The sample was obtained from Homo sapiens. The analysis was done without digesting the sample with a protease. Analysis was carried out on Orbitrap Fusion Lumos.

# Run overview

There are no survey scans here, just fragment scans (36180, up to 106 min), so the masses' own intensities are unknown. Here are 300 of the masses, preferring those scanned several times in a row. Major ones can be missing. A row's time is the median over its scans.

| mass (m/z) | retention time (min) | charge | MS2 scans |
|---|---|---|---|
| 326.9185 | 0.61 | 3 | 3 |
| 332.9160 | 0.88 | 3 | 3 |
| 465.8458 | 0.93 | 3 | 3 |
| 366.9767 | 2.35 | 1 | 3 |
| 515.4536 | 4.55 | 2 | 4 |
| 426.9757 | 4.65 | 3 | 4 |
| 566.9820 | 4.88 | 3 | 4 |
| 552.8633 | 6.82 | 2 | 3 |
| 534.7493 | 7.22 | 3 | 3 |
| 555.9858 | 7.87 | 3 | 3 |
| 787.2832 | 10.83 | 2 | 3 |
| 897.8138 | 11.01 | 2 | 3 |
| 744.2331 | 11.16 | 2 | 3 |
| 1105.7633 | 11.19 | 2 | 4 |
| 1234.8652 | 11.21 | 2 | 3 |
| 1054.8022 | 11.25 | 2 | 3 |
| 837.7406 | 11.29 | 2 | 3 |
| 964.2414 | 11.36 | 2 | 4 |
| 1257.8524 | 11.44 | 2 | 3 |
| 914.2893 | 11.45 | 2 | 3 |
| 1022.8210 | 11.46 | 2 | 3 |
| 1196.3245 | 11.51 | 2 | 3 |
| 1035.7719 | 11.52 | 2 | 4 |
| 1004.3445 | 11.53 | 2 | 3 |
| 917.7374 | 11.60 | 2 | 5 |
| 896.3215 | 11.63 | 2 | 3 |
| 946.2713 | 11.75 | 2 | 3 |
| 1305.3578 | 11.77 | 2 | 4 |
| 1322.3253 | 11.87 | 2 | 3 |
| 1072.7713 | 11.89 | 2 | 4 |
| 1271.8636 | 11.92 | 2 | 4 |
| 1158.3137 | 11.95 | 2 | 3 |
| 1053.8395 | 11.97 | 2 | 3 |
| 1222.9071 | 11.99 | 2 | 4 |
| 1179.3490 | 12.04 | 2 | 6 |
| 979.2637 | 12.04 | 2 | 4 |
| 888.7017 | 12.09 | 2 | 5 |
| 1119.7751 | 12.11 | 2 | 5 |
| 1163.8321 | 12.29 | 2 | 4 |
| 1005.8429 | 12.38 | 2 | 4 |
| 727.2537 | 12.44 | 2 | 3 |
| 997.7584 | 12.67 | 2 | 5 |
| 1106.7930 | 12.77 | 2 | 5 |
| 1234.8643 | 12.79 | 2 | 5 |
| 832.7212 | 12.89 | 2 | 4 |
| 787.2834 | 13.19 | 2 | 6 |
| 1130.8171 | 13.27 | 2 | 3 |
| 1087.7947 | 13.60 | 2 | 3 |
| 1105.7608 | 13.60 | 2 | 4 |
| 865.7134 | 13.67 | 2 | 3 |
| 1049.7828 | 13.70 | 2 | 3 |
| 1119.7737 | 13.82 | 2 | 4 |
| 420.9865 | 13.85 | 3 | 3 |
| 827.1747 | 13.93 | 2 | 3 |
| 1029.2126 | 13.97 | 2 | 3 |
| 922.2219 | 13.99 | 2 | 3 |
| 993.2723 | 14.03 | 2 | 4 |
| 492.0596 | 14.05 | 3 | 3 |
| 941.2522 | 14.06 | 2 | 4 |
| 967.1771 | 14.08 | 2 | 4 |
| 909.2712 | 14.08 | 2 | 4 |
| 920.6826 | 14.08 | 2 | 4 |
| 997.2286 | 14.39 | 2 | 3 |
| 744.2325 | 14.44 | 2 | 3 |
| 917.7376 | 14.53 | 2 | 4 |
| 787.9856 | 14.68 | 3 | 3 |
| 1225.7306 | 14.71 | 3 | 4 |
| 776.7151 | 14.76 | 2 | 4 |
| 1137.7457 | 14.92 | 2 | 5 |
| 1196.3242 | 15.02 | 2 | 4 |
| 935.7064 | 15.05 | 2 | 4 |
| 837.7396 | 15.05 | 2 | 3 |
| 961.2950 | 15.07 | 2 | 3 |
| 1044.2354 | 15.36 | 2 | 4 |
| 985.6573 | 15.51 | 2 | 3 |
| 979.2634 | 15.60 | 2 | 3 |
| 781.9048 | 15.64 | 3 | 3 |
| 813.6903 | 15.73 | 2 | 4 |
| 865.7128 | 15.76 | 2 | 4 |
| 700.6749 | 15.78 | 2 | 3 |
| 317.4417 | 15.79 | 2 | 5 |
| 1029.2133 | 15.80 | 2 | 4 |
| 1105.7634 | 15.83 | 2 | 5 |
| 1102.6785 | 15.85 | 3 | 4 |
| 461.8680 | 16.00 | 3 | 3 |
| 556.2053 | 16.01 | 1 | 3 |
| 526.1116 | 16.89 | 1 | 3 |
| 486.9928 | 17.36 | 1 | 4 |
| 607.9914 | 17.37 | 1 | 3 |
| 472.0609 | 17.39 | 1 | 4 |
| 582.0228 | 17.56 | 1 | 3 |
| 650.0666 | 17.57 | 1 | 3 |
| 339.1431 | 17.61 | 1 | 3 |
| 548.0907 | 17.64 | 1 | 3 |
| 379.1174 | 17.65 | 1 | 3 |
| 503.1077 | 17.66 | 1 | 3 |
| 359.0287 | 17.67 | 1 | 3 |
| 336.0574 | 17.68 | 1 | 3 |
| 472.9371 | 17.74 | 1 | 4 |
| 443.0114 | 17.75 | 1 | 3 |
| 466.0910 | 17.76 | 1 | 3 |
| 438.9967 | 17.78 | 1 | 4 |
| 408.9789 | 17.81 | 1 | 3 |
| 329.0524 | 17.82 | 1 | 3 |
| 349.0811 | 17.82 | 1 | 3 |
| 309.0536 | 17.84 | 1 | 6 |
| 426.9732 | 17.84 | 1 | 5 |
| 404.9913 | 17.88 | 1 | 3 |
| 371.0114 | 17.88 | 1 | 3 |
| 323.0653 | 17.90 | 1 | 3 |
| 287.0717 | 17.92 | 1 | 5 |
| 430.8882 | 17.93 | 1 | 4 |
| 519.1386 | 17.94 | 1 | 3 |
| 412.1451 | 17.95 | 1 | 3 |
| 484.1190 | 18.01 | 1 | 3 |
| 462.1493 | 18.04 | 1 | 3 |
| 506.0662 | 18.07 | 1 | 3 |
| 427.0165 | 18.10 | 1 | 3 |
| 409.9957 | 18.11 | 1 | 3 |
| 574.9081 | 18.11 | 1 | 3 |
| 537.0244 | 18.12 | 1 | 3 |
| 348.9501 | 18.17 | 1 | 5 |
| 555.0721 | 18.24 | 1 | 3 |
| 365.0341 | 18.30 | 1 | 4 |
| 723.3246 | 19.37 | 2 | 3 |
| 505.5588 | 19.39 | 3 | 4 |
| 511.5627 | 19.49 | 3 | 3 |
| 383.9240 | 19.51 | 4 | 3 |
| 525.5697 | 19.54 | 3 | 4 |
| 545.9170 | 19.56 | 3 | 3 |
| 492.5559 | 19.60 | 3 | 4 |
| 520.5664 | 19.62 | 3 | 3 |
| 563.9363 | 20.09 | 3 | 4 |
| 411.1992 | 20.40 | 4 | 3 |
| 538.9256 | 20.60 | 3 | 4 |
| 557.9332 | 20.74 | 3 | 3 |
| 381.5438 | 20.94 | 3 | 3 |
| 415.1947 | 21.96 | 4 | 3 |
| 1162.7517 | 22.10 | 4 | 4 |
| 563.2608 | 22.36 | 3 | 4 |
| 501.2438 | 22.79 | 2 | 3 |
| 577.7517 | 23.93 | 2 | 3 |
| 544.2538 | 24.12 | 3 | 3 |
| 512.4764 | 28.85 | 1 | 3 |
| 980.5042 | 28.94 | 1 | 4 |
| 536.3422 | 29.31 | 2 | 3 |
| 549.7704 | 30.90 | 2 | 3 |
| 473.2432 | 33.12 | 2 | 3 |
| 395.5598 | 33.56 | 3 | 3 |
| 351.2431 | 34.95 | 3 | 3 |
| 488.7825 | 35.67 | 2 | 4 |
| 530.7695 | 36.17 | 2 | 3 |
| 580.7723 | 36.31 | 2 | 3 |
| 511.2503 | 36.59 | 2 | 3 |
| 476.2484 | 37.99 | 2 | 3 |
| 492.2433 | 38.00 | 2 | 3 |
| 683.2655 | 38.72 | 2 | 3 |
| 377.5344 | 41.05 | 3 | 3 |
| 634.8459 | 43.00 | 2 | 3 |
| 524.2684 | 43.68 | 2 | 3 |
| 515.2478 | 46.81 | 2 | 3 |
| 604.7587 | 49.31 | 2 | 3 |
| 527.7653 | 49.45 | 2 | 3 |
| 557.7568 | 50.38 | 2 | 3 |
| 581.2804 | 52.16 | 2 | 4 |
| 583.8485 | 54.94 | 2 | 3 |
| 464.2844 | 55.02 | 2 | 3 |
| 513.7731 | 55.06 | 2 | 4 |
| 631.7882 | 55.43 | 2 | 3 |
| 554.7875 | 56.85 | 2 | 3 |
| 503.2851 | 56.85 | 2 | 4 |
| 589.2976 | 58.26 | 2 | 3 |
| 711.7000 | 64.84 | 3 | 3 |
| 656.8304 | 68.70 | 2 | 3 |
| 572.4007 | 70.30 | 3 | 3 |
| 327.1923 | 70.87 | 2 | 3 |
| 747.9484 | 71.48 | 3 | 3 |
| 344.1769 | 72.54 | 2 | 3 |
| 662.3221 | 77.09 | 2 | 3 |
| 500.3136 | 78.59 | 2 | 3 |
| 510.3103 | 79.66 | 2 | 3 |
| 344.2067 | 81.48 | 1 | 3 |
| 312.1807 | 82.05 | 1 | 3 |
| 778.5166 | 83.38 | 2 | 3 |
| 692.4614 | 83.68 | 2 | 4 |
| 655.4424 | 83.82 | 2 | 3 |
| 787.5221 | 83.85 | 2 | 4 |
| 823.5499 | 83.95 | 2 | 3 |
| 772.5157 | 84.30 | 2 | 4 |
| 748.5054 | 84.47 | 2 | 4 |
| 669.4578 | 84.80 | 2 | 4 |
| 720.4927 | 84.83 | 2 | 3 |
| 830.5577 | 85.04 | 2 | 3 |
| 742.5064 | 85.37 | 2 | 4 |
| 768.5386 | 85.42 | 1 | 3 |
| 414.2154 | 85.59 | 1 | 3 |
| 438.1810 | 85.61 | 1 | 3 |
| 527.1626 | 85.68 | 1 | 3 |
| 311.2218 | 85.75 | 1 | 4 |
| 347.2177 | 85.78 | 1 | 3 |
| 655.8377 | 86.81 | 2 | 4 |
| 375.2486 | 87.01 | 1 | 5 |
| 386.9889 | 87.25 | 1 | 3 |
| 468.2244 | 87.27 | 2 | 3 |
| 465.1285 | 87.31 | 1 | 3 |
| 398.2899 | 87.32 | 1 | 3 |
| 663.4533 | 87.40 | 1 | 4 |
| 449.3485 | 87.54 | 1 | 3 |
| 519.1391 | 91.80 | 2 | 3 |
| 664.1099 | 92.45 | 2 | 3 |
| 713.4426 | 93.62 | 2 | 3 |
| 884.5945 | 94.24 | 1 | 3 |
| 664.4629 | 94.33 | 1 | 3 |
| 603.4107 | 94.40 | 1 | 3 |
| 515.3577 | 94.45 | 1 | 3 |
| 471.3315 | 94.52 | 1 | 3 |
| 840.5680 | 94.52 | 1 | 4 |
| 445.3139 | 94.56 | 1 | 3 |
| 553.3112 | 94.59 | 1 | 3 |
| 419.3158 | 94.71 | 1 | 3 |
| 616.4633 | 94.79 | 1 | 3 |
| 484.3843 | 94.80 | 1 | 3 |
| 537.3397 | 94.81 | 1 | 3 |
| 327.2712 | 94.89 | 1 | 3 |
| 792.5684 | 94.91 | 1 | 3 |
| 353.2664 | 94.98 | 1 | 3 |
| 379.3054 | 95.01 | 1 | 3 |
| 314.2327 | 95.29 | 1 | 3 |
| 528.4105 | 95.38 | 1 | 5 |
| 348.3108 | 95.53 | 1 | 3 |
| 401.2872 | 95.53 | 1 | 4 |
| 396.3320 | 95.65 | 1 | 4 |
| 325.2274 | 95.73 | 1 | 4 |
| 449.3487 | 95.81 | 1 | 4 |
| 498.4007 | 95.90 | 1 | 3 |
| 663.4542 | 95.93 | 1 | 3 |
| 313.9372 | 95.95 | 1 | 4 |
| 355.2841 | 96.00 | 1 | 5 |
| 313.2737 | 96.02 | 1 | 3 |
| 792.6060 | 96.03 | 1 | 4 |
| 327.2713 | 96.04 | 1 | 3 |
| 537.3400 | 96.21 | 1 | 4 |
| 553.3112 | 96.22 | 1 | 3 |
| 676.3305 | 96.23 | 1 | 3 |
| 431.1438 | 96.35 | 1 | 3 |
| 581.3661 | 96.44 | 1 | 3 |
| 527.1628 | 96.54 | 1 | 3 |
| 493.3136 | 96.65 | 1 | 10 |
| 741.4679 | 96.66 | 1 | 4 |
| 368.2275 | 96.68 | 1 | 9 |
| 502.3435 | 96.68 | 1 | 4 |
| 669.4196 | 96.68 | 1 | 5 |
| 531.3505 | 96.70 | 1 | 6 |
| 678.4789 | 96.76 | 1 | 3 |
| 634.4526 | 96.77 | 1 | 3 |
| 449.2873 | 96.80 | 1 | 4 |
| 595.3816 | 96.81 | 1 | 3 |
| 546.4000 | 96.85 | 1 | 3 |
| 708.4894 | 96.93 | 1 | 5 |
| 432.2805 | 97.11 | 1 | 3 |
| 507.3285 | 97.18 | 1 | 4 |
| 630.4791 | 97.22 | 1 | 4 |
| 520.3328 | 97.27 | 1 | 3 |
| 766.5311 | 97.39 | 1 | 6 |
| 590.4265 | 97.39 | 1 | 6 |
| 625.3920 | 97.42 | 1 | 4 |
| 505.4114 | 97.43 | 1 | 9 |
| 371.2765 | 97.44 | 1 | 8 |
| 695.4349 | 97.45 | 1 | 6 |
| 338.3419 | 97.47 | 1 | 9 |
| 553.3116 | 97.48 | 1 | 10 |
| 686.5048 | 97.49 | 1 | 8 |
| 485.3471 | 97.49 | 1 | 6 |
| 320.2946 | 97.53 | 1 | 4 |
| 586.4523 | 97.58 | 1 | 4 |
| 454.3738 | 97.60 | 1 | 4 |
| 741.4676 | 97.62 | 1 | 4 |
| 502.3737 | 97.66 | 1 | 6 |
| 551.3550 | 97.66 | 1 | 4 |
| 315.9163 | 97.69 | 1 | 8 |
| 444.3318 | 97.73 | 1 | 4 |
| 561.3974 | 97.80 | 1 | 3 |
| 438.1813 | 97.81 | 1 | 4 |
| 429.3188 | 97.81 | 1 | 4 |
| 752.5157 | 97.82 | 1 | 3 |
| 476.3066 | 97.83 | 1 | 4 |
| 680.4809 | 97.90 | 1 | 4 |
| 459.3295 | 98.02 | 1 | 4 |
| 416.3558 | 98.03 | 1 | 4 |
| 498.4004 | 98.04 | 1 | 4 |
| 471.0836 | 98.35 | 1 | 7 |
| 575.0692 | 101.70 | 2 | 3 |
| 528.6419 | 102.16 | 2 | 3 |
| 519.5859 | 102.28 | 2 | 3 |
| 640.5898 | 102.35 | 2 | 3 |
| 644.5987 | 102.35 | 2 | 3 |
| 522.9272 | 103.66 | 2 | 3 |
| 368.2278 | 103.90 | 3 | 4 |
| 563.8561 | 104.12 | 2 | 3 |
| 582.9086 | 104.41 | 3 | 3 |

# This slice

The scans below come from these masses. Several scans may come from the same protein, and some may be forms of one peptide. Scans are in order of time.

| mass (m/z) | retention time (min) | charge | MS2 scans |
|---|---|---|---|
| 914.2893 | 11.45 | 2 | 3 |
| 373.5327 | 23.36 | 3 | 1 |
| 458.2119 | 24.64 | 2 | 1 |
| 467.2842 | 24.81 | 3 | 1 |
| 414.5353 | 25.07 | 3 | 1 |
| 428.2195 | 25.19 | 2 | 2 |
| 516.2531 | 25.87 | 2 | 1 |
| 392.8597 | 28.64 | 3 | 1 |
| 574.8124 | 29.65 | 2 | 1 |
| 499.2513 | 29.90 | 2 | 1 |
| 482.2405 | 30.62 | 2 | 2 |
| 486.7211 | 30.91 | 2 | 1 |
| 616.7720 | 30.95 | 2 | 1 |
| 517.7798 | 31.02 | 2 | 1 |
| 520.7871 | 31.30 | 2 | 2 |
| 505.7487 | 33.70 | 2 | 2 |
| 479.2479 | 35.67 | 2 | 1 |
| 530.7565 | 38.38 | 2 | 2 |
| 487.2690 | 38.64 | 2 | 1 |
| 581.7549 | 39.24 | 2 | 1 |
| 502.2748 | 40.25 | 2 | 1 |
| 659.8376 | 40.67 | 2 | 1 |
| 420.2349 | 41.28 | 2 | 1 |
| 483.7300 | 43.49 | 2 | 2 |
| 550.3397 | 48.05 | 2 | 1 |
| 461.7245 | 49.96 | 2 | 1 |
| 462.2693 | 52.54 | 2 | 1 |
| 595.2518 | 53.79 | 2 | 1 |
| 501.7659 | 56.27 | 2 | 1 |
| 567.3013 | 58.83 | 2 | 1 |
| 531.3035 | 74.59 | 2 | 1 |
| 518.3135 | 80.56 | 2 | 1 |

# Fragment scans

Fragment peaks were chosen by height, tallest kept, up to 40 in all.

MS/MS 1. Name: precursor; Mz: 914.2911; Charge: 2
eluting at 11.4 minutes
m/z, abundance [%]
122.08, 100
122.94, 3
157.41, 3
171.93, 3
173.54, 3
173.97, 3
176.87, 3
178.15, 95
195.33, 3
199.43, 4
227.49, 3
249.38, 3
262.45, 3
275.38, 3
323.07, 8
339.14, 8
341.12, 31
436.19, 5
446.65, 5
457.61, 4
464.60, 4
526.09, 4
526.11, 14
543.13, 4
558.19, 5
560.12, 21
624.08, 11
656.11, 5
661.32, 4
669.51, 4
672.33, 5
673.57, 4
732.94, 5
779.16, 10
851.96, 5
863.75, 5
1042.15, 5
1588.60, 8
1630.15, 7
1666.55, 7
Peptide: no confident match

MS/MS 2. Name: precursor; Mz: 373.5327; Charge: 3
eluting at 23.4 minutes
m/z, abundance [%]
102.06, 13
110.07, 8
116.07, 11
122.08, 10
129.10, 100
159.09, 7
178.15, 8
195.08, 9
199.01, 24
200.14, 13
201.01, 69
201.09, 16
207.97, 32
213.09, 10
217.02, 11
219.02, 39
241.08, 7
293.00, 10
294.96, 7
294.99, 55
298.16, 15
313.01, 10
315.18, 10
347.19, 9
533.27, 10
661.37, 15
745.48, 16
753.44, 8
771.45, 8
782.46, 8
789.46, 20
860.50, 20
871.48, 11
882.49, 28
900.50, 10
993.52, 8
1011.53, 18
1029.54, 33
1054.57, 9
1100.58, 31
Peptide: EEAKKWKEA
Estimated confidence: confident
Competing matches: -
Interpreted peaks: {"1029.54": "b8", "882.49": "b7-H2O", "860.50": "y7", "789.46": "y6", "1011.53": "b8-H2O", "201.09": "y2-H2O", "661.37": "y5", "102.06": "a1", "533.27": "y4", "900.50": "b7", "347.19": "y3", "771.45": "y6-H2O", "241.08": "b2-H2O", "159.09": "W immonium"}

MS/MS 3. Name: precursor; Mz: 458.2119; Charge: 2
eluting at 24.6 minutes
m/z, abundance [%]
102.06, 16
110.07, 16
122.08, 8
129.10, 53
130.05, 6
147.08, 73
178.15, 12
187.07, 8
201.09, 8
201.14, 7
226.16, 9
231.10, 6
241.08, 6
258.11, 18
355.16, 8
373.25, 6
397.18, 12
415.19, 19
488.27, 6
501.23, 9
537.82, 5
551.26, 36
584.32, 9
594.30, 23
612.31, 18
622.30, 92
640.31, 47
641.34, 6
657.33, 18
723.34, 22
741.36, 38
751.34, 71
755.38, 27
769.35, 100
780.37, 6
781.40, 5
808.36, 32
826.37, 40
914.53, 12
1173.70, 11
Peptide: EERPGAEGA
Estimated confidence: confident
Competing matches: -
Interpreted peaks: {"769.35": "b7", "622.30": "b6-H2O", "147.08": "y2", "751.34": "b7-H2O", "640.31": "b6", "826.37": "b8", "741.36": "a7", "551.26": "b5-H2O", "808.36": "b8-H2O", "415.19": "b3", "657.33": "y7", "612.31": "a6", "258.11": "y3-H2O", "102.06": "a1", "397.18": "b3-H2O", "501.23": "y6", "201.09": "int. AE", "355.16": "int. PGAE", "187.07": "int. EG", "231.10": "a2", "241.08": "b2-H2O"}

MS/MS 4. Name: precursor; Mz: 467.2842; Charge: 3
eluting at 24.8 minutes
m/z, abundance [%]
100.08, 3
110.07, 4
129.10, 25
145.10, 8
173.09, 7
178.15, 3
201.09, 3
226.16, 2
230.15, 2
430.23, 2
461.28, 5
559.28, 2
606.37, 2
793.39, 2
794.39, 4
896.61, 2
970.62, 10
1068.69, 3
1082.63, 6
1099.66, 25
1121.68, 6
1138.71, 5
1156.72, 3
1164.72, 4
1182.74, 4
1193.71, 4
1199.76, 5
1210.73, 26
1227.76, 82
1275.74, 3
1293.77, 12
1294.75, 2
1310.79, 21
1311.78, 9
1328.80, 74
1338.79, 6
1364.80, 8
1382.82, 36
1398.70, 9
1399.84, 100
Peptide: ATKELRKLKNQA
Estimated confidence: confident
Competing matches: -
Interpreted peaks: {"1399.84": "precursor", "1227.76": "y10", "1328.80": "y11", "1210.73": "y10-NH3", "1099.66": "y9", "1310.79": "b11", "1293.77": "b11-NH3", "970.62": "y8", "1311.78": "y11-NH3", "145.10": "a2", "173.09": "b2", "1082.63": "y9-NH3", "461.28": "precursor-H2O 3+", "1164.72": "b10-H2O", "1182.74": "b10", "201.09": "y2-NH3", "1068.69": "b9", "230.15": "int. TK", "430.23": "b4"}

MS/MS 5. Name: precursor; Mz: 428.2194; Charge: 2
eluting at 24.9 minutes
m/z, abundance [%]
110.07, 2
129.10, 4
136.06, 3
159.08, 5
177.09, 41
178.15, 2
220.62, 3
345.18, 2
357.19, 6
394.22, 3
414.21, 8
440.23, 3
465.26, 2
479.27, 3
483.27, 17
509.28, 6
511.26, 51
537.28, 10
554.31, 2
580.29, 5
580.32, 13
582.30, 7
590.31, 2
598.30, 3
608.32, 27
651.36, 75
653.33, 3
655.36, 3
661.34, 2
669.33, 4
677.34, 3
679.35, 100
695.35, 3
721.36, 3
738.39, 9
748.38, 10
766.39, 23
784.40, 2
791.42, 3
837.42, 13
Peptide: AERGPPASA
Estimated confidence: confident
Competing matches: -
Interpreted peaks: {"679.35": "b7", "651.36": "a7", "511.26": "b5", "177.09": "y2", "608.32": "b6", "766.39": "b8", "483.27": "a5", "580.32": "a6", "748.38": "b8-H2O", "738.39": "a8", "414.21": "b4", "357.19": "b3", "159.08": "y2-H2O", "440.23": "int. ERGP", "655.36": "y7", "661.34": "b7-H2O", "784.40": "y8", "345.18": "y4", "590.31": "b6-H2O"}

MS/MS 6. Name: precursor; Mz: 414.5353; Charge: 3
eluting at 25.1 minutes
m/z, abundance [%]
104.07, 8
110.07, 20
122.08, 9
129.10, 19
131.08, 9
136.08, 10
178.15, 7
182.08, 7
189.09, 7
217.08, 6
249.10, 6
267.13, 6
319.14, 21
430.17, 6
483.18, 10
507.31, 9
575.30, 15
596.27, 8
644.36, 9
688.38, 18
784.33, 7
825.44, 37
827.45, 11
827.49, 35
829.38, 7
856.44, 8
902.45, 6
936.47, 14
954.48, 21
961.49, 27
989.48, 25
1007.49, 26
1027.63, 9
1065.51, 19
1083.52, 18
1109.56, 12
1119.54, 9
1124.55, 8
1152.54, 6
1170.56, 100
Peptide: ASEEHLKQHY
Estimated confidence: confident
Competing matches: -
Interpreted peaks: {"1170.56": "y9", "825.44": "y6", "954.48": "y7", "319.14": "y2", "110.07": "H immonium", "1065.51": "y8-H2O", "688.38": "y5", "1083.52": "y8", "575.30": "y4", "936.47": "y7-H2O", "136.08": "Y immonium", "483.18": "int. SEEH", "131.08": "a2", "507.31": "int. HLKQ", "189.09": "int. SE-CO", "182.08": "y1", "430.17": "y3-NH3", "217.08": "int. SE", "1152.54": "y9-H2O"}

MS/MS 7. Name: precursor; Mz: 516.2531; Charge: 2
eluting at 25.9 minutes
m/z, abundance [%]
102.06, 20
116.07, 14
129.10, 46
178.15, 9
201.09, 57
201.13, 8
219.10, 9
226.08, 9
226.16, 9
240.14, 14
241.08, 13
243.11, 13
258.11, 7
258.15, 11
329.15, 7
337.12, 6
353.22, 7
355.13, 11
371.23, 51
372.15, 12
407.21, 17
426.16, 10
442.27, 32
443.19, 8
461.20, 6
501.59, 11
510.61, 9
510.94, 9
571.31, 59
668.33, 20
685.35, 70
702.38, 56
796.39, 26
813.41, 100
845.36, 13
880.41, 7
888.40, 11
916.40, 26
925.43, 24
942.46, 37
Peptide: KEIAENQEA
Estimated confidence: confident
Competing matches: -
Interpreted peaks: {"813.41": "b7", "685.35": "b6", "571.31": "b5", "201.09": "y2-H2O", "371.23": "b3", "942.46": "b8", "442.27": "b4", "796.39": "b7-NH3", "925.43": "b8-NH3", "102.06": "E immonium", "668.33": "b6-NH3", "407.21": "b7 2+", "240.14": "b2-H2O", "243.11": "int. NQ", "372.15": "int. ENQ", "258.15": "b2", "219.10": "y2", "443.19": "y4-H2O", "353.22": "b3-H2O", "329.15": "y3-H2O", "258.11": "int. QE", "461.20": "y4"}

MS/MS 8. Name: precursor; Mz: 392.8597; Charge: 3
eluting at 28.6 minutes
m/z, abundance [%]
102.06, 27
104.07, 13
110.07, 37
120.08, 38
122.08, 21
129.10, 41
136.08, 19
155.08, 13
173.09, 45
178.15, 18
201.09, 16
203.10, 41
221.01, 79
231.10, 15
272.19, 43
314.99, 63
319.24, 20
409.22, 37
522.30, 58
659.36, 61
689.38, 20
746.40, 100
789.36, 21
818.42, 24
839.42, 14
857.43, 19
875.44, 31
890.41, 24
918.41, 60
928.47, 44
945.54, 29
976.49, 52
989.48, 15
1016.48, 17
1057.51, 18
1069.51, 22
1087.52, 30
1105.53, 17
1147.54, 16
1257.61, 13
Peptide: AETESHIYRA
Estimated confidence: confident
Competing matches: -
Interpreted peaks: {"746.40": "y6", "659.36": "y5", "522.30": "y4", "976.49": "y8", "173.09": "a2", "203.10": "int. ET-CO", "409.22": "y3", "110.07": "H immonium", "875.44": "y7", "1087.52": "b9", "102.06": "E immonium", "1069.51": "b9-H2O", "136.08": "Y immonium", "857.43": "y7-H2O", "1105.53": "y9", "201.09": "b2", "231.10": "int. ET"}

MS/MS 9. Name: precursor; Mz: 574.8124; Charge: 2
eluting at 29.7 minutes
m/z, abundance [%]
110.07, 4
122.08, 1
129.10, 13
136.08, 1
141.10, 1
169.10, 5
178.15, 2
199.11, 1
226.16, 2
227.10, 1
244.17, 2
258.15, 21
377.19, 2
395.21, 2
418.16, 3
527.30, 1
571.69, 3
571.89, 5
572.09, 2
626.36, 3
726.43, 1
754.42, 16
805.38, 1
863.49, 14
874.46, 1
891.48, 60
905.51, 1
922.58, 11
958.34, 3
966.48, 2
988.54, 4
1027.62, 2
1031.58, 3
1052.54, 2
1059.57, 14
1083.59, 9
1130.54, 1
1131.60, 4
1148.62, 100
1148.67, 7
Peptide: REIQVQHPAA
Estimated confidence: confident
Competing matches: -
Interpreted peaks: {"1148.62": "precursor", "891.48": "b7", "258.15": "y3", "754.42": "b6", "1059.57": "b9", "863.49": "a7", "169.10": "int. PA", "988.54": "b8", "110.07": "H immonium", "626.36": "b5", "1031.58": "a9", "395.21": "y4", "377.19": "y4-H2O", "527.30": "b4", "141.10": "int. PA-CO", "726.43": "a6", "874.46": "b7-NH3"}

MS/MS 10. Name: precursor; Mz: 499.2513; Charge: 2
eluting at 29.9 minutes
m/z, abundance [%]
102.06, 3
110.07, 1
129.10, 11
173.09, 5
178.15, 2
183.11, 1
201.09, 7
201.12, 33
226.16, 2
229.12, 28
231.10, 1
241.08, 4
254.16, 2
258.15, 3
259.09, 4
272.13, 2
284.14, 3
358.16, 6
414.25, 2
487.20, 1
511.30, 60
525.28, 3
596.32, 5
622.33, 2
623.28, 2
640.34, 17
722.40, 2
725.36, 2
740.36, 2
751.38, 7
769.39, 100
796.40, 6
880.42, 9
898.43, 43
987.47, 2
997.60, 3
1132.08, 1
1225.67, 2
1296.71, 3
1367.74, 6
Peptide: VEEEPRPAA
Estimated confidence: confident
Competing matches: -
Interpreted peaks: {"769.39": "y7", "511.30": "y5", "898.43": "y8", "201.12": "a2", "229.12": "b2", "640.34": "y6", "880.42": "y8-H2O", "751.38": "y7-H2O", "358.16": "b3", "259.09": "int. EE", "241.08": "int. EE-H2O", "258.15": "y3", "102.06": "E immonium", "622.33": "y6-H2O", "414.25": "y4", "254.16": "int. PR", "740.36": "b6", "487.20": "b4", "231.10": "int. EE-CO"}

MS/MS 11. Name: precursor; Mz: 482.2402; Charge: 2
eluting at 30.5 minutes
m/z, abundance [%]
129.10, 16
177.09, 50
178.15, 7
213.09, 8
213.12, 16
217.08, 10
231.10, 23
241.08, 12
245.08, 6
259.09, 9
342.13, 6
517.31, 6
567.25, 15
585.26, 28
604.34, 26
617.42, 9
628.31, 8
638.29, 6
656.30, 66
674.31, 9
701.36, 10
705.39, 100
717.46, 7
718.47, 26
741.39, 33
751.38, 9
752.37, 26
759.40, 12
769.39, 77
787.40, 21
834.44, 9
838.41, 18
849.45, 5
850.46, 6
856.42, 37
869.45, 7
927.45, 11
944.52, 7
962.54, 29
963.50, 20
Peptide: EETSRALSA
Estimated confidence: confident
Competing matches: -
Interpreted peaks: {"705.39": "y7", "769.39": "b7-H2O", "656.30": "b6-H2O", "177.09": "y2", "856.42": "b8-H2O", "585.26": "b5-H2O", "604.34": "y6", "231.10": "a2", "787.40": "b7", "759.40": "a7", "241.08": "b2-H2O", "834.44": "y8", "674.31": "b6", "259.09": "b2", "517.31": "y5", "342.13": "b3-H2O"}

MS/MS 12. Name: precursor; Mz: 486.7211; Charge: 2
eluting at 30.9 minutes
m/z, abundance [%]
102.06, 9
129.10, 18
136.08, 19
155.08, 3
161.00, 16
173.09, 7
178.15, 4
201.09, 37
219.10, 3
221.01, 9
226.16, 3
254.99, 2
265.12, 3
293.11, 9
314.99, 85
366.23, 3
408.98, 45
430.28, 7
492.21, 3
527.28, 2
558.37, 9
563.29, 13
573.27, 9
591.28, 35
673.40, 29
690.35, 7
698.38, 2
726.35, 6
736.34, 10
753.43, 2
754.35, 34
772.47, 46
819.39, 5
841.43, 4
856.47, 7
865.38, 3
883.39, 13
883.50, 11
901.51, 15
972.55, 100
Peptide: KEM[+15.9949]SVYEA
Estimated confidence: confident
Competing matches: -
Interpreted peaks: {"201.09": "y2-H2O", "591.28": "b5", "754.35": "b6", "136.08": "Y immonium", "883.39": "b7", "563.29": "a5", "736.34": "b6-H2O", "573.27": "b5-H2O", "102.06": "E immonium", "690.35": "b6-CH4SO", "726.35": "a6", "819.39": "b7-CH4SO", "865.38": "b7-H2O", "492.21": "b4", "219.10": "y2", "527.28": "b5-CH4SO"}
Likely co-fragmented peptide: AEVDKLRAA (2+), giving y4 430.28, y5 558.37, y6 673.40, y7 772.47, b8 883.50, y8 901.51

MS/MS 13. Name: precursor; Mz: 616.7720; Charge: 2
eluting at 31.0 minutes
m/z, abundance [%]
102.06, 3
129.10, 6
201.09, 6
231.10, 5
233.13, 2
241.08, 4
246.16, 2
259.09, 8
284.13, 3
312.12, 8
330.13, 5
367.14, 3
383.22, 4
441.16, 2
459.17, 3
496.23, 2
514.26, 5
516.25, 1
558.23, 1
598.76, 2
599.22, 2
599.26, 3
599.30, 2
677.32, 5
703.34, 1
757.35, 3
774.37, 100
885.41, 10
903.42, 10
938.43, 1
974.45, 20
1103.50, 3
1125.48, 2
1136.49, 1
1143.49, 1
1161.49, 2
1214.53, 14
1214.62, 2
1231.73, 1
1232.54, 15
Peptide: EEAEPYMHRA
Estimated confidence: confident
Competing matches: -
Interpreted peaks: {"774.37": "y6", "974.45": "y8", "1232.54": "precursor", "903.42": "y7", "885.41": "y7-H2O", "312.12": "b3-H2O", "259.09": "b2", "201.09": "int. EA", "514.26": "y4", "677.32": "y5", "330.13": "b3", "231.10": "a2", "241.08": "b2-H2O", "383.22": "y3", "459.17": "b4", "1103.50": "y9", "757.35": "y6-NH3", "102.06": "a1", "441.16": "b4-H2O", "246.16": "y2", "1125.48": "b9-H2O", "1143.49": "b9"}

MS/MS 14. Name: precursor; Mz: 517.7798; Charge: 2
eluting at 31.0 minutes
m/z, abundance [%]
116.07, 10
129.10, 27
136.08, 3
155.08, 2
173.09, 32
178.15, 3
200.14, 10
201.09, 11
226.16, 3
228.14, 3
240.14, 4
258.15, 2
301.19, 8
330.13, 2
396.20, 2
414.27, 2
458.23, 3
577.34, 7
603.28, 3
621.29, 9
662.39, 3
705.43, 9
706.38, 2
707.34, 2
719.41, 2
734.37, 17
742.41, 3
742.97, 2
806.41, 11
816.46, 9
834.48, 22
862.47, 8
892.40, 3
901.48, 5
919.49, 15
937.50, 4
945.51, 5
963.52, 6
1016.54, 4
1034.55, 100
Peptide: AEEKYIKGP
Estimated confidence: confident
Competing matches: -
Interpreted peaks: {"1034.55": "precursor", "173.09": "y2", "834.48": "y7", "734.37": "b6", "919.49": "b8", "201.09": "b2", "116.07": "y1", "705.43": "y6", "621.29": "b5", "816.46": "y7-H2O", "862.47": "b7", "301.19": "y3", "577.34": "y5", "963.52": "y8", "901.48": "b8-H2O", "945.51": "y8-H2O", "240.14": "int. EK-H2O", "603.28": "b5-H2O", "458.23": "b4", "136.08": "Y immonium", "258.15": "int. EK", "706.38": "a6", "155.08": "y2-H2O", "414.27": "y4", "330.13": "b3"}

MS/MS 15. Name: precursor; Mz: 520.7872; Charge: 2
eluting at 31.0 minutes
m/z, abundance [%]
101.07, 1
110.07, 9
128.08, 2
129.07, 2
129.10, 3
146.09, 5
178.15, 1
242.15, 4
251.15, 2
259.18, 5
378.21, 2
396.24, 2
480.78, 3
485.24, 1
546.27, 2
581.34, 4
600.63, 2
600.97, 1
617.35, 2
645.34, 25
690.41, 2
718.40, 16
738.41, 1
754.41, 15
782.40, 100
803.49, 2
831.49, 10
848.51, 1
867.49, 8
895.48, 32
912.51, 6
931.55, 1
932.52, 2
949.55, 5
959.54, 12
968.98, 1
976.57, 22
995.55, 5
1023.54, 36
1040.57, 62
Peptide: unknown

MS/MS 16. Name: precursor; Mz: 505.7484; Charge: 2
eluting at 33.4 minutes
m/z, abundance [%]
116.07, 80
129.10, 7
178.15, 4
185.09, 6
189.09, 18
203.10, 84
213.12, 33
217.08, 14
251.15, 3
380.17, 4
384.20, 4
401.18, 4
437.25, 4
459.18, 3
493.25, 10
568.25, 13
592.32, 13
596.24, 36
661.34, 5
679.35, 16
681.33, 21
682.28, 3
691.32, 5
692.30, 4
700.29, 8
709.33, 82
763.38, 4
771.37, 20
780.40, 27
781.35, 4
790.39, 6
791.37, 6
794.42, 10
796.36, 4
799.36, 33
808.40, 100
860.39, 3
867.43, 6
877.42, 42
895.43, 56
Peptide: SENQHLVSP
Estimated confidence: confident
Competing matches: -
Interpreted peaks: {"808.40": "b7", "203.10": "y2", "709.33": "b6", "116.07": "y1", "895.43": "b8", "877.42": "b8-H2O", "596.24": "b5", "780.40": "a7", "681.33": "a6", "189.09": "a2", "217.08": "b2", "568.25": "a5", "794.42": "y7", "493.25": "int. NQHL", "867.43": "a8", "791.37": "b7-NH3", "790.39": "b7-H2O", "185.09": "y2-H2O", "691.32": "b6-H2O", "380.17": "int. NQH", "692.30": "b6-NH3", "437.25": "int. HLVS", "251.15": "int. HL", "459.18": "b4"}

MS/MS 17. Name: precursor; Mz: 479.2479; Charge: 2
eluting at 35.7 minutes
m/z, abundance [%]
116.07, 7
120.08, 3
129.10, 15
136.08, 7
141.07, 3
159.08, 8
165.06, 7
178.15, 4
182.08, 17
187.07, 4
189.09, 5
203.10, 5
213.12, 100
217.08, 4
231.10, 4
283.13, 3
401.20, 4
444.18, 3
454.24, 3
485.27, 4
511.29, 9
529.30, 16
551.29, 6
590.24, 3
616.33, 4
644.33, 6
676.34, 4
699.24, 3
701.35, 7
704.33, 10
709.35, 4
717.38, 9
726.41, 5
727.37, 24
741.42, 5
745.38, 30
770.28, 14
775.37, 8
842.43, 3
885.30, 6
Peptide: SEKEGLTPP
Estimated confidence: confident
Competing matches: -
Interpreted peaks: {"213.12": "y2", "745.38": "b7", "727.37": "b7-H2O", "717.38": "a7", "159.08": "int. EG-CO", "116.07": "y1", "644.33": "b6", "189.09": "a2", "741.42": "y7", "616.33": "a6", "187.07": "int. EG", "401.20": "int. EGLT", "217.08": "b2", "842.43": "b8"}

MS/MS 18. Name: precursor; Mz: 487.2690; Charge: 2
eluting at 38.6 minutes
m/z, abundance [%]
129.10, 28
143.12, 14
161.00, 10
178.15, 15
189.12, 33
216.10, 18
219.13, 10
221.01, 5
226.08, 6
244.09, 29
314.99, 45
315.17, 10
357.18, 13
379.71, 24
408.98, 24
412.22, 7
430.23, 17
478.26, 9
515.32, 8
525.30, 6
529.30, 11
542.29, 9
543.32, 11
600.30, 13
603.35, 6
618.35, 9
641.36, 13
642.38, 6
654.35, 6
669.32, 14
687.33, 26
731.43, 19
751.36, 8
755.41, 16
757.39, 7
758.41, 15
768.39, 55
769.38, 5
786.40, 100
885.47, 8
Peptide: GLKDQVNTV
Estimated confidence: fairly confident
Competing matches: -
Interpreted peaks: {"786.40": "y7-NH3", "755.41": "b7", "143.12": "a2", "641.36": "b6", "219.13": "y2", "315.17": "y3-H2O", "478.26": "precursor-H2O 2+", "542.29": "b5"}
Likely co-fragmented peptide: NEIKDSVVA (2+), giving y2 189.12, b2 244.09, b3 357.18, b5 600.30, y6 618.35, b6 687.33, y7 731.43, b8 885.47

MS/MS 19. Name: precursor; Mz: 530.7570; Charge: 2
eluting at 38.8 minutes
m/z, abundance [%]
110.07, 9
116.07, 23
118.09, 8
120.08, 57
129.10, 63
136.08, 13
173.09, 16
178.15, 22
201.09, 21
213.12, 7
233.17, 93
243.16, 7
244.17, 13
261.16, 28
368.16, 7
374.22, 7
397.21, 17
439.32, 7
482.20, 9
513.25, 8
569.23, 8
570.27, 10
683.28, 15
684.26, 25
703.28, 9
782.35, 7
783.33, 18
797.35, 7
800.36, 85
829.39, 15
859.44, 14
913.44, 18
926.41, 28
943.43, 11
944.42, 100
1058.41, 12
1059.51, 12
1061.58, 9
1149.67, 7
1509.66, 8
Peptide: FLTEHNSNV
Estimated confidence: confident
Competing matches: -
Interpreted peaks: {"233.17": "a2", "800.36": "y7", "120.08": "F immonium", "926.41": "b8-NH3", "261.16": "b2", "913.44": "y8", "783.33": "y7-NH3", "829.39": "b7", "943.43": "b8", "570.27": "y5", "482.20": "int. TEHN", "110.07": "H immonium", "118.09": "y1", "368.16": "int. TEH", "782.35": "y7-H2O"}

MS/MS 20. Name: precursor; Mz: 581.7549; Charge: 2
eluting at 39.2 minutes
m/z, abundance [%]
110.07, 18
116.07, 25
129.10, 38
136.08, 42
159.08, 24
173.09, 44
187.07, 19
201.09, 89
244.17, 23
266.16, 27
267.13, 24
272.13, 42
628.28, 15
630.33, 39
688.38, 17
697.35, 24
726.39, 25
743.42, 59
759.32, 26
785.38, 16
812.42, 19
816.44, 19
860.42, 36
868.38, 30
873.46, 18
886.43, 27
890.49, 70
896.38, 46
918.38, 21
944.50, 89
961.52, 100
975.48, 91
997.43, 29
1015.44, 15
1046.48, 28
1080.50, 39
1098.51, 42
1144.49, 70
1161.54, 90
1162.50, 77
Peptide: M[+15.9949]ETHIMHTF
Estimated confidence: fairly confident
Competing matches: -
Interpreted peaks: {"1162.50": "precursor", "896.38": "b7", "868.38": "a7", "997.43": "b8", "886.43": "y7", "759.32": "b6", "267.13": "y2", "110.07": "H immonium", "785.38": "y6", "628.28": "b5"}
Likely co-fragmented peptide: AEAFLRQQQA (2+), giving b2 201.09, b3 272.13, y5 630.33, b6 688.38, y6 743.42, b7 816.44, y7 890.49, b8 944.50, y8 961.52

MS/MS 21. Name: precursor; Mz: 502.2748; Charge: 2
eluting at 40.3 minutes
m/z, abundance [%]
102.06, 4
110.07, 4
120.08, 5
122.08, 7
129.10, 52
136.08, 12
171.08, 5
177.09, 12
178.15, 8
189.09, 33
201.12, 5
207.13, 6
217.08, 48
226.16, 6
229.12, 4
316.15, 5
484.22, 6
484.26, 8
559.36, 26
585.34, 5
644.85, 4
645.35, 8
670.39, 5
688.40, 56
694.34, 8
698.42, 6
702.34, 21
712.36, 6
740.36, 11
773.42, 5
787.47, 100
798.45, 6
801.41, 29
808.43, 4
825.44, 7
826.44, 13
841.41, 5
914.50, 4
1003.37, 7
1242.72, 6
Peptide: SEVETRVIA
Estimated confidence: confident
Competing matches: -
Interpreted peaks: {"787.47": "y7", "688.40": "y6", "217.08": "b2", "189.09": "a2", "801.41": "b7", "559.36": "y5", "702.34": "b6", "670.39": "y6-H2O", "201.12": "int. EV-CO", "773.42": "a7", "316.15": "b3", "102.06": "E immonium", "229.12": "int. EV", "914.50": "b8"}

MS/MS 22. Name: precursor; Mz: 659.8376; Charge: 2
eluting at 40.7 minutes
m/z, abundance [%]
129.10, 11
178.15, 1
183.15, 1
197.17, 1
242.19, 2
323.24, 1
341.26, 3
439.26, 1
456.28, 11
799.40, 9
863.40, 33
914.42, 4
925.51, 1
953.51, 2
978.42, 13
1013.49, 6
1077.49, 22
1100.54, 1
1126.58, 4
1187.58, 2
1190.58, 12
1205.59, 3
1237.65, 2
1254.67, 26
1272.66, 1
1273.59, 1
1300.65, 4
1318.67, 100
Peptide: KLVDPERDM[+15.9949]SL
Estimated confidence: confident
Competing matches: -
Interpreted peaks: {"1318.67": "precursor", "863.40": "y7", "1077.49": "y9", "978.42": "y8", "1190.58": "y10", "456.28": "b4", "799.40": "y7-CH4SO", "1013.49": "y9-CH4SO", "1126.58": "y10-CH4SO", "914.42": "y8-CH4SO", "341.26": "b3", "242.19": "b2", "953.51": "b8", "1187.58": "b10", "1100.54": "b9", "925.51": "a8", "439.26": "b4-NH3", "323.24": "b3-H2O"}

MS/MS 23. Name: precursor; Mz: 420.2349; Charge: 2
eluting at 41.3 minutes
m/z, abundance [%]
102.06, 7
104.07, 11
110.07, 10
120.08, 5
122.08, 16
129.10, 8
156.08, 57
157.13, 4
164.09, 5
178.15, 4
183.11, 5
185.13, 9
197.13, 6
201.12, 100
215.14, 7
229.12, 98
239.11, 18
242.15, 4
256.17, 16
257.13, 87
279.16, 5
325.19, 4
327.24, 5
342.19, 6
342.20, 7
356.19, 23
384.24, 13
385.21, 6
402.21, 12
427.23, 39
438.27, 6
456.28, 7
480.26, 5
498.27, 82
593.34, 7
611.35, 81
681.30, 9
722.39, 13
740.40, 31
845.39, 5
Peptide: VEIAAVTH
Estimated confidence: confident
Competing matches: -
Interpreted peaks: {"201.12": "a2", "229.12": "b2", "257.13": "y2", "498.27": "y5", "611.35": "y6", "156.08": "y1", "427.23": "y4", "740.40": "y7", "356.19": "y3", "239.11": "y2-H2O", "256.17": "int. IAA", "722.39": "y7-H2O", "110.07": "H immonium", "185.13": "int. IA", "342.20": "b3", "102.06": "E immonium", "593.34": "y6-H2O", "385.21": "int. EIAA", "480.26": "y5-H2O", "242.15": "int. AAV", "157.13": "int. IA-CO"}

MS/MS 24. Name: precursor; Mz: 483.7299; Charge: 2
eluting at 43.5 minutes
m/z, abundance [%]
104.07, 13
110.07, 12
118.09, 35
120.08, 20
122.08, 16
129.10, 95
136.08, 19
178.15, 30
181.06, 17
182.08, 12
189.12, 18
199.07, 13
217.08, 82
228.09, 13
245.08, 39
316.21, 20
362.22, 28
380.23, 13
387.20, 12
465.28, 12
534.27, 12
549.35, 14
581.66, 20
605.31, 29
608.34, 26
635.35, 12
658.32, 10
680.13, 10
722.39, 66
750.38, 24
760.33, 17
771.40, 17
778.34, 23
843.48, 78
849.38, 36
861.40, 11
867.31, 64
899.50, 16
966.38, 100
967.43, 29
Peptide: DENGKSFAV
Estimated confidence: fairly confident
Competing matches: -
Interpreted peaks: {"217.08": "a2", "722.39": "y7", "245.08": "b2", "849.38": "b8", "118.09": "y1", "608.34": "y6", "778.34": "b7", "120.08": "F immonium", "189.12": "y2", "760.33": "b7-H2O", "387.20": "int. NGKS"}

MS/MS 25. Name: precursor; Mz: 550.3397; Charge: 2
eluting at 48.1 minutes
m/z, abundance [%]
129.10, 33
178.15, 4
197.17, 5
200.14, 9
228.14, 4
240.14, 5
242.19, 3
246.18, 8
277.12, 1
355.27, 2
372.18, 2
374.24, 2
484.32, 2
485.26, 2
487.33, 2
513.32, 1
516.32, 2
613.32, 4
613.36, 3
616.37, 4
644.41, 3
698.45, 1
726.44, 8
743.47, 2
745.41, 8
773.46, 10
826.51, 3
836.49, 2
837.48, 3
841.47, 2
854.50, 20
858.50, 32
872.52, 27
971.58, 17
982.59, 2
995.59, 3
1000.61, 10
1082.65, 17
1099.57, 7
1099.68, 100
Peptide: KILEELQKV
Estimated confidence: confident
Competing matches: -
Interpreted peaks: {"1099.68": "precursor", "858.50": "y7", "854.50": "b7", "971.58": "y8", "246.18": "y2", "745.41": "y6", "726.44": "b6", "616.37": "y5", "613.36": "b5", "837.48": "b7-NH3", "242.19": "b2", "826.51": "a7", "374.24": "y3", "982.59": "b8", "485.26": "int. ILEE", "372.18": "int. LEE", "836.49": "b7-H2O", "487.33": "y4", "355.27": "b3", "841.47": "y7-NH3", "484.32": "b4", "698.45": "a6"}

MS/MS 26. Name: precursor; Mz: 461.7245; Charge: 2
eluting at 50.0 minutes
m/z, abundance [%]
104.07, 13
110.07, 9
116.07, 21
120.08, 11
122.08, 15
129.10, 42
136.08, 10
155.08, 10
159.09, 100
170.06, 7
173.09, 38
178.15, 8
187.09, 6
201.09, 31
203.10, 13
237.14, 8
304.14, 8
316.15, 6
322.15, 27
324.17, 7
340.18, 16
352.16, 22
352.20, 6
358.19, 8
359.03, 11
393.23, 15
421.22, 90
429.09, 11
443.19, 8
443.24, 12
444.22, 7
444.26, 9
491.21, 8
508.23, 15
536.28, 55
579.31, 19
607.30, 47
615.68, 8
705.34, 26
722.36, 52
Peptide: AEWPSHVP
Estimated confidence: fairly confident
Competing matches: -
Interpreted peaks: {"159.09": "W immonium", "421.22": "y4-H2O", "536.28": "y5", "722.36": "y6", "173.09": "a2", "201.09": "b2", "322.15": "int. PSH", "116.07": "y1", "508.23": "int. WPSH", "110.07": "H immonium", "304.14": "int. PSH-H2O", "237.14": "int. HV", "324.17": "int. SHV", "352.20": "y3"}

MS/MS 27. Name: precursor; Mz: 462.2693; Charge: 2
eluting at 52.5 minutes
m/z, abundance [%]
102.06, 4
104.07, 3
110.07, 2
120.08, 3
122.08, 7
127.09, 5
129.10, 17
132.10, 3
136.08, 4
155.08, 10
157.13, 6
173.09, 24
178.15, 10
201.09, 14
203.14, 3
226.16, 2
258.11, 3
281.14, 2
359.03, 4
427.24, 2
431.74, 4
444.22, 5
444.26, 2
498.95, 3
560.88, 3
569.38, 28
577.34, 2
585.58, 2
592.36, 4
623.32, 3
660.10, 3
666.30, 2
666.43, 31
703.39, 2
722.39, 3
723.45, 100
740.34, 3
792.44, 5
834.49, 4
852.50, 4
Peptide: AEGPPRLAI
Estimated confidence: confident
Competing matches: -
Interpreted peaks: {"723.45": "y7", "666.43": "y6", "569.38": "y5", "173.09": "a2", "201.09": "b2", "155.08": "int. GP", "792.44": "b8", "127.09": "int. GP-CO", "102.06": "E immonium", "834.49": "y8-H2O", "852.50": "y8", "258.11": "b3", "203.14": "y2", "132.10": "y1", "703.39": "b7-H2O"}

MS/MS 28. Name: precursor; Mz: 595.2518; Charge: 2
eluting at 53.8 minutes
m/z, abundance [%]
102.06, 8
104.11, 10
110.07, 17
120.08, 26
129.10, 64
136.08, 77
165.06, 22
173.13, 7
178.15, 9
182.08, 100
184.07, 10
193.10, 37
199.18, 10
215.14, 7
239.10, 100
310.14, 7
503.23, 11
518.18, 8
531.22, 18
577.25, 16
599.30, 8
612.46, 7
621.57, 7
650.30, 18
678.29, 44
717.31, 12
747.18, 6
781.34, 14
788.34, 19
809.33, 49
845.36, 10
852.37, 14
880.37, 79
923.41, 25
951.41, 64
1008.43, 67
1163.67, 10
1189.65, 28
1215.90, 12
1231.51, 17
Peptide: YTEHFMAAGY
Estimated confidence: confident
Competing matches: -
Interpreted peaks: {"182.08": "y1", "239.10": "y2", "880.37": "b7", "136.08": "Y immonium", "1008.43": "b9", "951.41": "b8", "809.33": "b6", "678.29": "b5", "120.08": "F immonium", "923.41": "a8", "531.22": "b4", "650.30": "a5", "110.07": "H immonium", "852.37": "a7", "781.34": "a6", "503.23": "a4", "102.06": "E immonium", "310.14": "y3"}

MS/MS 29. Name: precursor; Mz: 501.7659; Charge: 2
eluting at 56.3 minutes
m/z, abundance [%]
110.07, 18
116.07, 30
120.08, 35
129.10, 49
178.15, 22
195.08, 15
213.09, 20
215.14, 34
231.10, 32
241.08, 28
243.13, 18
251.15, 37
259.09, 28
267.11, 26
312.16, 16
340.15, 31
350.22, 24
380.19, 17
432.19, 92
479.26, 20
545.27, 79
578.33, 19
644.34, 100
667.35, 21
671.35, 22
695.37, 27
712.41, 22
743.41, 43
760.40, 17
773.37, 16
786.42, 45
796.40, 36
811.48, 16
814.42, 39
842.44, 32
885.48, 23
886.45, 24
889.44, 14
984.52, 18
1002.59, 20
Peptide: LESLHSFVA
Estimated confidence: confident
Competing matches: -
Interpreted peaks: {"786.42": "a7", "814.42": "b7", "796.40": "b7-H2O", "120.08": "F immonium", "215.14": "a2", "110.07": "H immonium", "243.13": "b2", "760.40": "y7", "312.16": "b3-H2O", "889.44": "y8"}

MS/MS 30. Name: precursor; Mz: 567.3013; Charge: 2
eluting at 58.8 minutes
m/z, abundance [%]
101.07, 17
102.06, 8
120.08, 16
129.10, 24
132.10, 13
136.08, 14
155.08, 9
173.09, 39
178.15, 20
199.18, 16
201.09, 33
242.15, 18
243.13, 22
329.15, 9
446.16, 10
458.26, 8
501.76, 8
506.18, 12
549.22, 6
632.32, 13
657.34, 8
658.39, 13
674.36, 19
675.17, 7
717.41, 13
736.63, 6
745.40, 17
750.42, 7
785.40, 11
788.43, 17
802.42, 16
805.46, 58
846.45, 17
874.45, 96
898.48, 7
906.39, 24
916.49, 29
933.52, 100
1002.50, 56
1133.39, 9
Peptide: AEQFRLEQI
Estimated confidence: confident
Competing matches: -
Interpreted peaks: {"933.52": "y7", "874.45": "b7", "805.46": "y6", "1002.50": "b8", "173.09": "a2", "201.09": "b2", "916.49": "y7-NH3", "243.13": "y2-NH3", "242.15": "y2-H2O", "101.07": "Q immonium", "788.43": "y6-NH3", "846.45": "a7", "745.40": "b6", "120.08": "F immonium", "658.39": "y5", "717.41": "a6", "632.32": "b5", "132.10": "y1", "329.15": "b3", "458.26": "y7-H2O 2+", "102.06": "E immonium", "501.76": "b8 2+"}

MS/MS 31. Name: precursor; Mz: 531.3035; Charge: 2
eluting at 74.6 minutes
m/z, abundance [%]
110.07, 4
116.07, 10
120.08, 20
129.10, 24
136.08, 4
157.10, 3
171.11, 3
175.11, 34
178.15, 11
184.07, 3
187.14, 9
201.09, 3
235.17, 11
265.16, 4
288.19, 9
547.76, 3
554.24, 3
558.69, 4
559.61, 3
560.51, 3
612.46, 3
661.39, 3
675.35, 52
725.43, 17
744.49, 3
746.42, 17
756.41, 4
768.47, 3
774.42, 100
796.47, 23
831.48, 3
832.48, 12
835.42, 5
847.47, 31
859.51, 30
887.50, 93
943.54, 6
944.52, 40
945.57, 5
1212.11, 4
Peptide: RLFEEVLGV
Estimated confidence: confident
Competing matches: -
Interpreted peaks: {"774.42": "b6", "887.50": "b7", "675.35": "b5", "944.52": "b8", "175.11": "y2", "859.51": "a7", "120.08": "F immonium", "746.42": "a6", "288.19": "y3", "756.41": "b6-H2O", "171.11": "int. LG", "157.10": "y2-H2O"}

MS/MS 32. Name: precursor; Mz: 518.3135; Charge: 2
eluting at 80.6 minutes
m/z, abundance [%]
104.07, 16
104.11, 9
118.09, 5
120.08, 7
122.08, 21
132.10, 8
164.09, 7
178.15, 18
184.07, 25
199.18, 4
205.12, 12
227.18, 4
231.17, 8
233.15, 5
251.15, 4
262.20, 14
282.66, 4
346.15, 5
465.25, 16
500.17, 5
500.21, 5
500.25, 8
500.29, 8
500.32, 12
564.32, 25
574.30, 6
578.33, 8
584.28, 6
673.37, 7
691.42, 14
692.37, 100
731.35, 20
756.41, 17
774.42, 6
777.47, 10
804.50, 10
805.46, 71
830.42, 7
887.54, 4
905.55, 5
Peptide: HLDVVQLLV
Estimated confidence: confident
Competing matches: -
Interpreted peaks: {"692.37": "b6", "805.46": "b7", "564.32": "b5", "465.25": "b4", "777.47": "a7", "231.17": "y2", "118.09": "y1", "199.18": "int. LL-CO", "251.15": "b2", "282.66": "b5 2+", "227.18": "int. LL"}

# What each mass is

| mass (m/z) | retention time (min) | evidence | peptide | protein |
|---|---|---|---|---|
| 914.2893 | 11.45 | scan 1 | not assigned | - |
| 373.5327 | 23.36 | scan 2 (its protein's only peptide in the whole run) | EEAKKWKEA | TBC1D31 (rests on one peptide) |
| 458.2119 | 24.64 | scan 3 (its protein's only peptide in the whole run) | EERPGAEGA | ACBD3 (rests on one peptide) |
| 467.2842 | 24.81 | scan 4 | ATKELRKLKNQA | KPNB1 |
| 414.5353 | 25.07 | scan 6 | ASEEHLKQHY | NME2 (or a close relative) |
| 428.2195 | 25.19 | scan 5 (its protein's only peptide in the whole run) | AERGPPASA | VWA1 (rests on one peptide) |
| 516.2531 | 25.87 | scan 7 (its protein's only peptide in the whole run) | KEIAENQEA | TP53BP2 (rests on one peptide) |
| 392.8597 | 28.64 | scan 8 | AETESHIYRA | CYB561D2 |
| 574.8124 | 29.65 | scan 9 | REIQVQHPAA | CCT3 |
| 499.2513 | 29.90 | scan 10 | VEEEPRPAA | EPB41L2 |
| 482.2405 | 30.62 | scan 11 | EETSRALSA | PLEC |
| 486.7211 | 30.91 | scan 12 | KEM[+15.9949]SVYEA | PLEC |
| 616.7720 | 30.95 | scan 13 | EEAEPYMHRA | TAOK2 |
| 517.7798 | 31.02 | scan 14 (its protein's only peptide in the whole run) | AEEKYIKGP | PWWP3A (rests on one peptide) |
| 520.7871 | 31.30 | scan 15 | not assigned | - |
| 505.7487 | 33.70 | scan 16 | SENQHLVSP | CSNK2A1 (or a close relative) |
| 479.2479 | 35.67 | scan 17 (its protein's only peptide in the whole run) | SEKEGLTPP | POM121C (rests on one peptide) |
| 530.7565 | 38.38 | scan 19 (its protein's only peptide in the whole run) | FLTEHNSNV | BLTP1 (rests on one peptide) |
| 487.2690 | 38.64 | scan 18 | GLKDQVNTV | EPHA2 |
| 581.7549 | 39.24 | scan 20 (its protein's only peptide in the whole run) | M[+15.9949]ETHIMHTF | RFK (rests on one peptide) |
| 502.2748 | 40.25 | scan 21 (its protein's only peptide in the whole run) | SEVETRVIA | NDUFS6 (rests on one peptide) |
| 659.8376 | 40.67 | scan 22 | KLVDPERDM[+15.9949]SL | CAPRIN1 |
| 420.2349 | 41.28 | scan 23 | VEIAAVTH | TAOK2 |
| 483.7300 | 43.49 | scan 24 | DENGKSFAV | ERCC6L2 |
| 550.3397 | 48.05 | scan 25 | KILEELQKV | ANKRD17 |
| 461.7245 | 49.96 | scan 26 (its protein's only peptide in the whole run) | AEWPSHVP | ZZEF1 (rests on one peptide) |
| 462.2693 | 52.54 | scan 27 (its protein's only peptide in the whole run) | AEGPPRLAI | MLF2 (rests on one peptide) |
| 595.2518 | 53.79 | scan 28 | YTEHFMAAGY | EPHA2 |
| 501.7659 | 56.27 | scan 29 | LESLHSFVA | PLEC |
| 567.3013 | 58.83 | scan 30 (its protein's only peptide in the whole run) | AEQFRLEQI | FAF1 (rests on one peptide) |
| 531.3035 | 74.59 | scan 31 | RLFEEVLGV | URB2 |
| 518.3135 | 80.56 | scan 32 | HLDVVQLLV | ANKRD17 |

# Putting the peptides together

- Scans 11, 12 and 29: 3 peptides of Plectin (PLEC, Q15149). These scans cover residues 752-760, 3302-3310 and 4287-4294 of its 4684 residues.
- Scans 13 and 23: 2 peptides of Serine/threonine-protein kinase TAO2 (TAOK2, Q9UL54). These scans cover residues 126-133 and 333-342 of its 1235 residues.
- Scans 18 and 28: 2 peptides of Ephrin type-A receptor 2 (EPHA2, P29317). These scans cover residues 921-930 and 964-972 of its 976 residues.
- Scans 25 and 32: 2 peptides of Ankyrin repeat domain-containing protein 17 (ANKRD17, O75179). These scans cover residues 864-872 and 1365-1373 of its 2603 residues.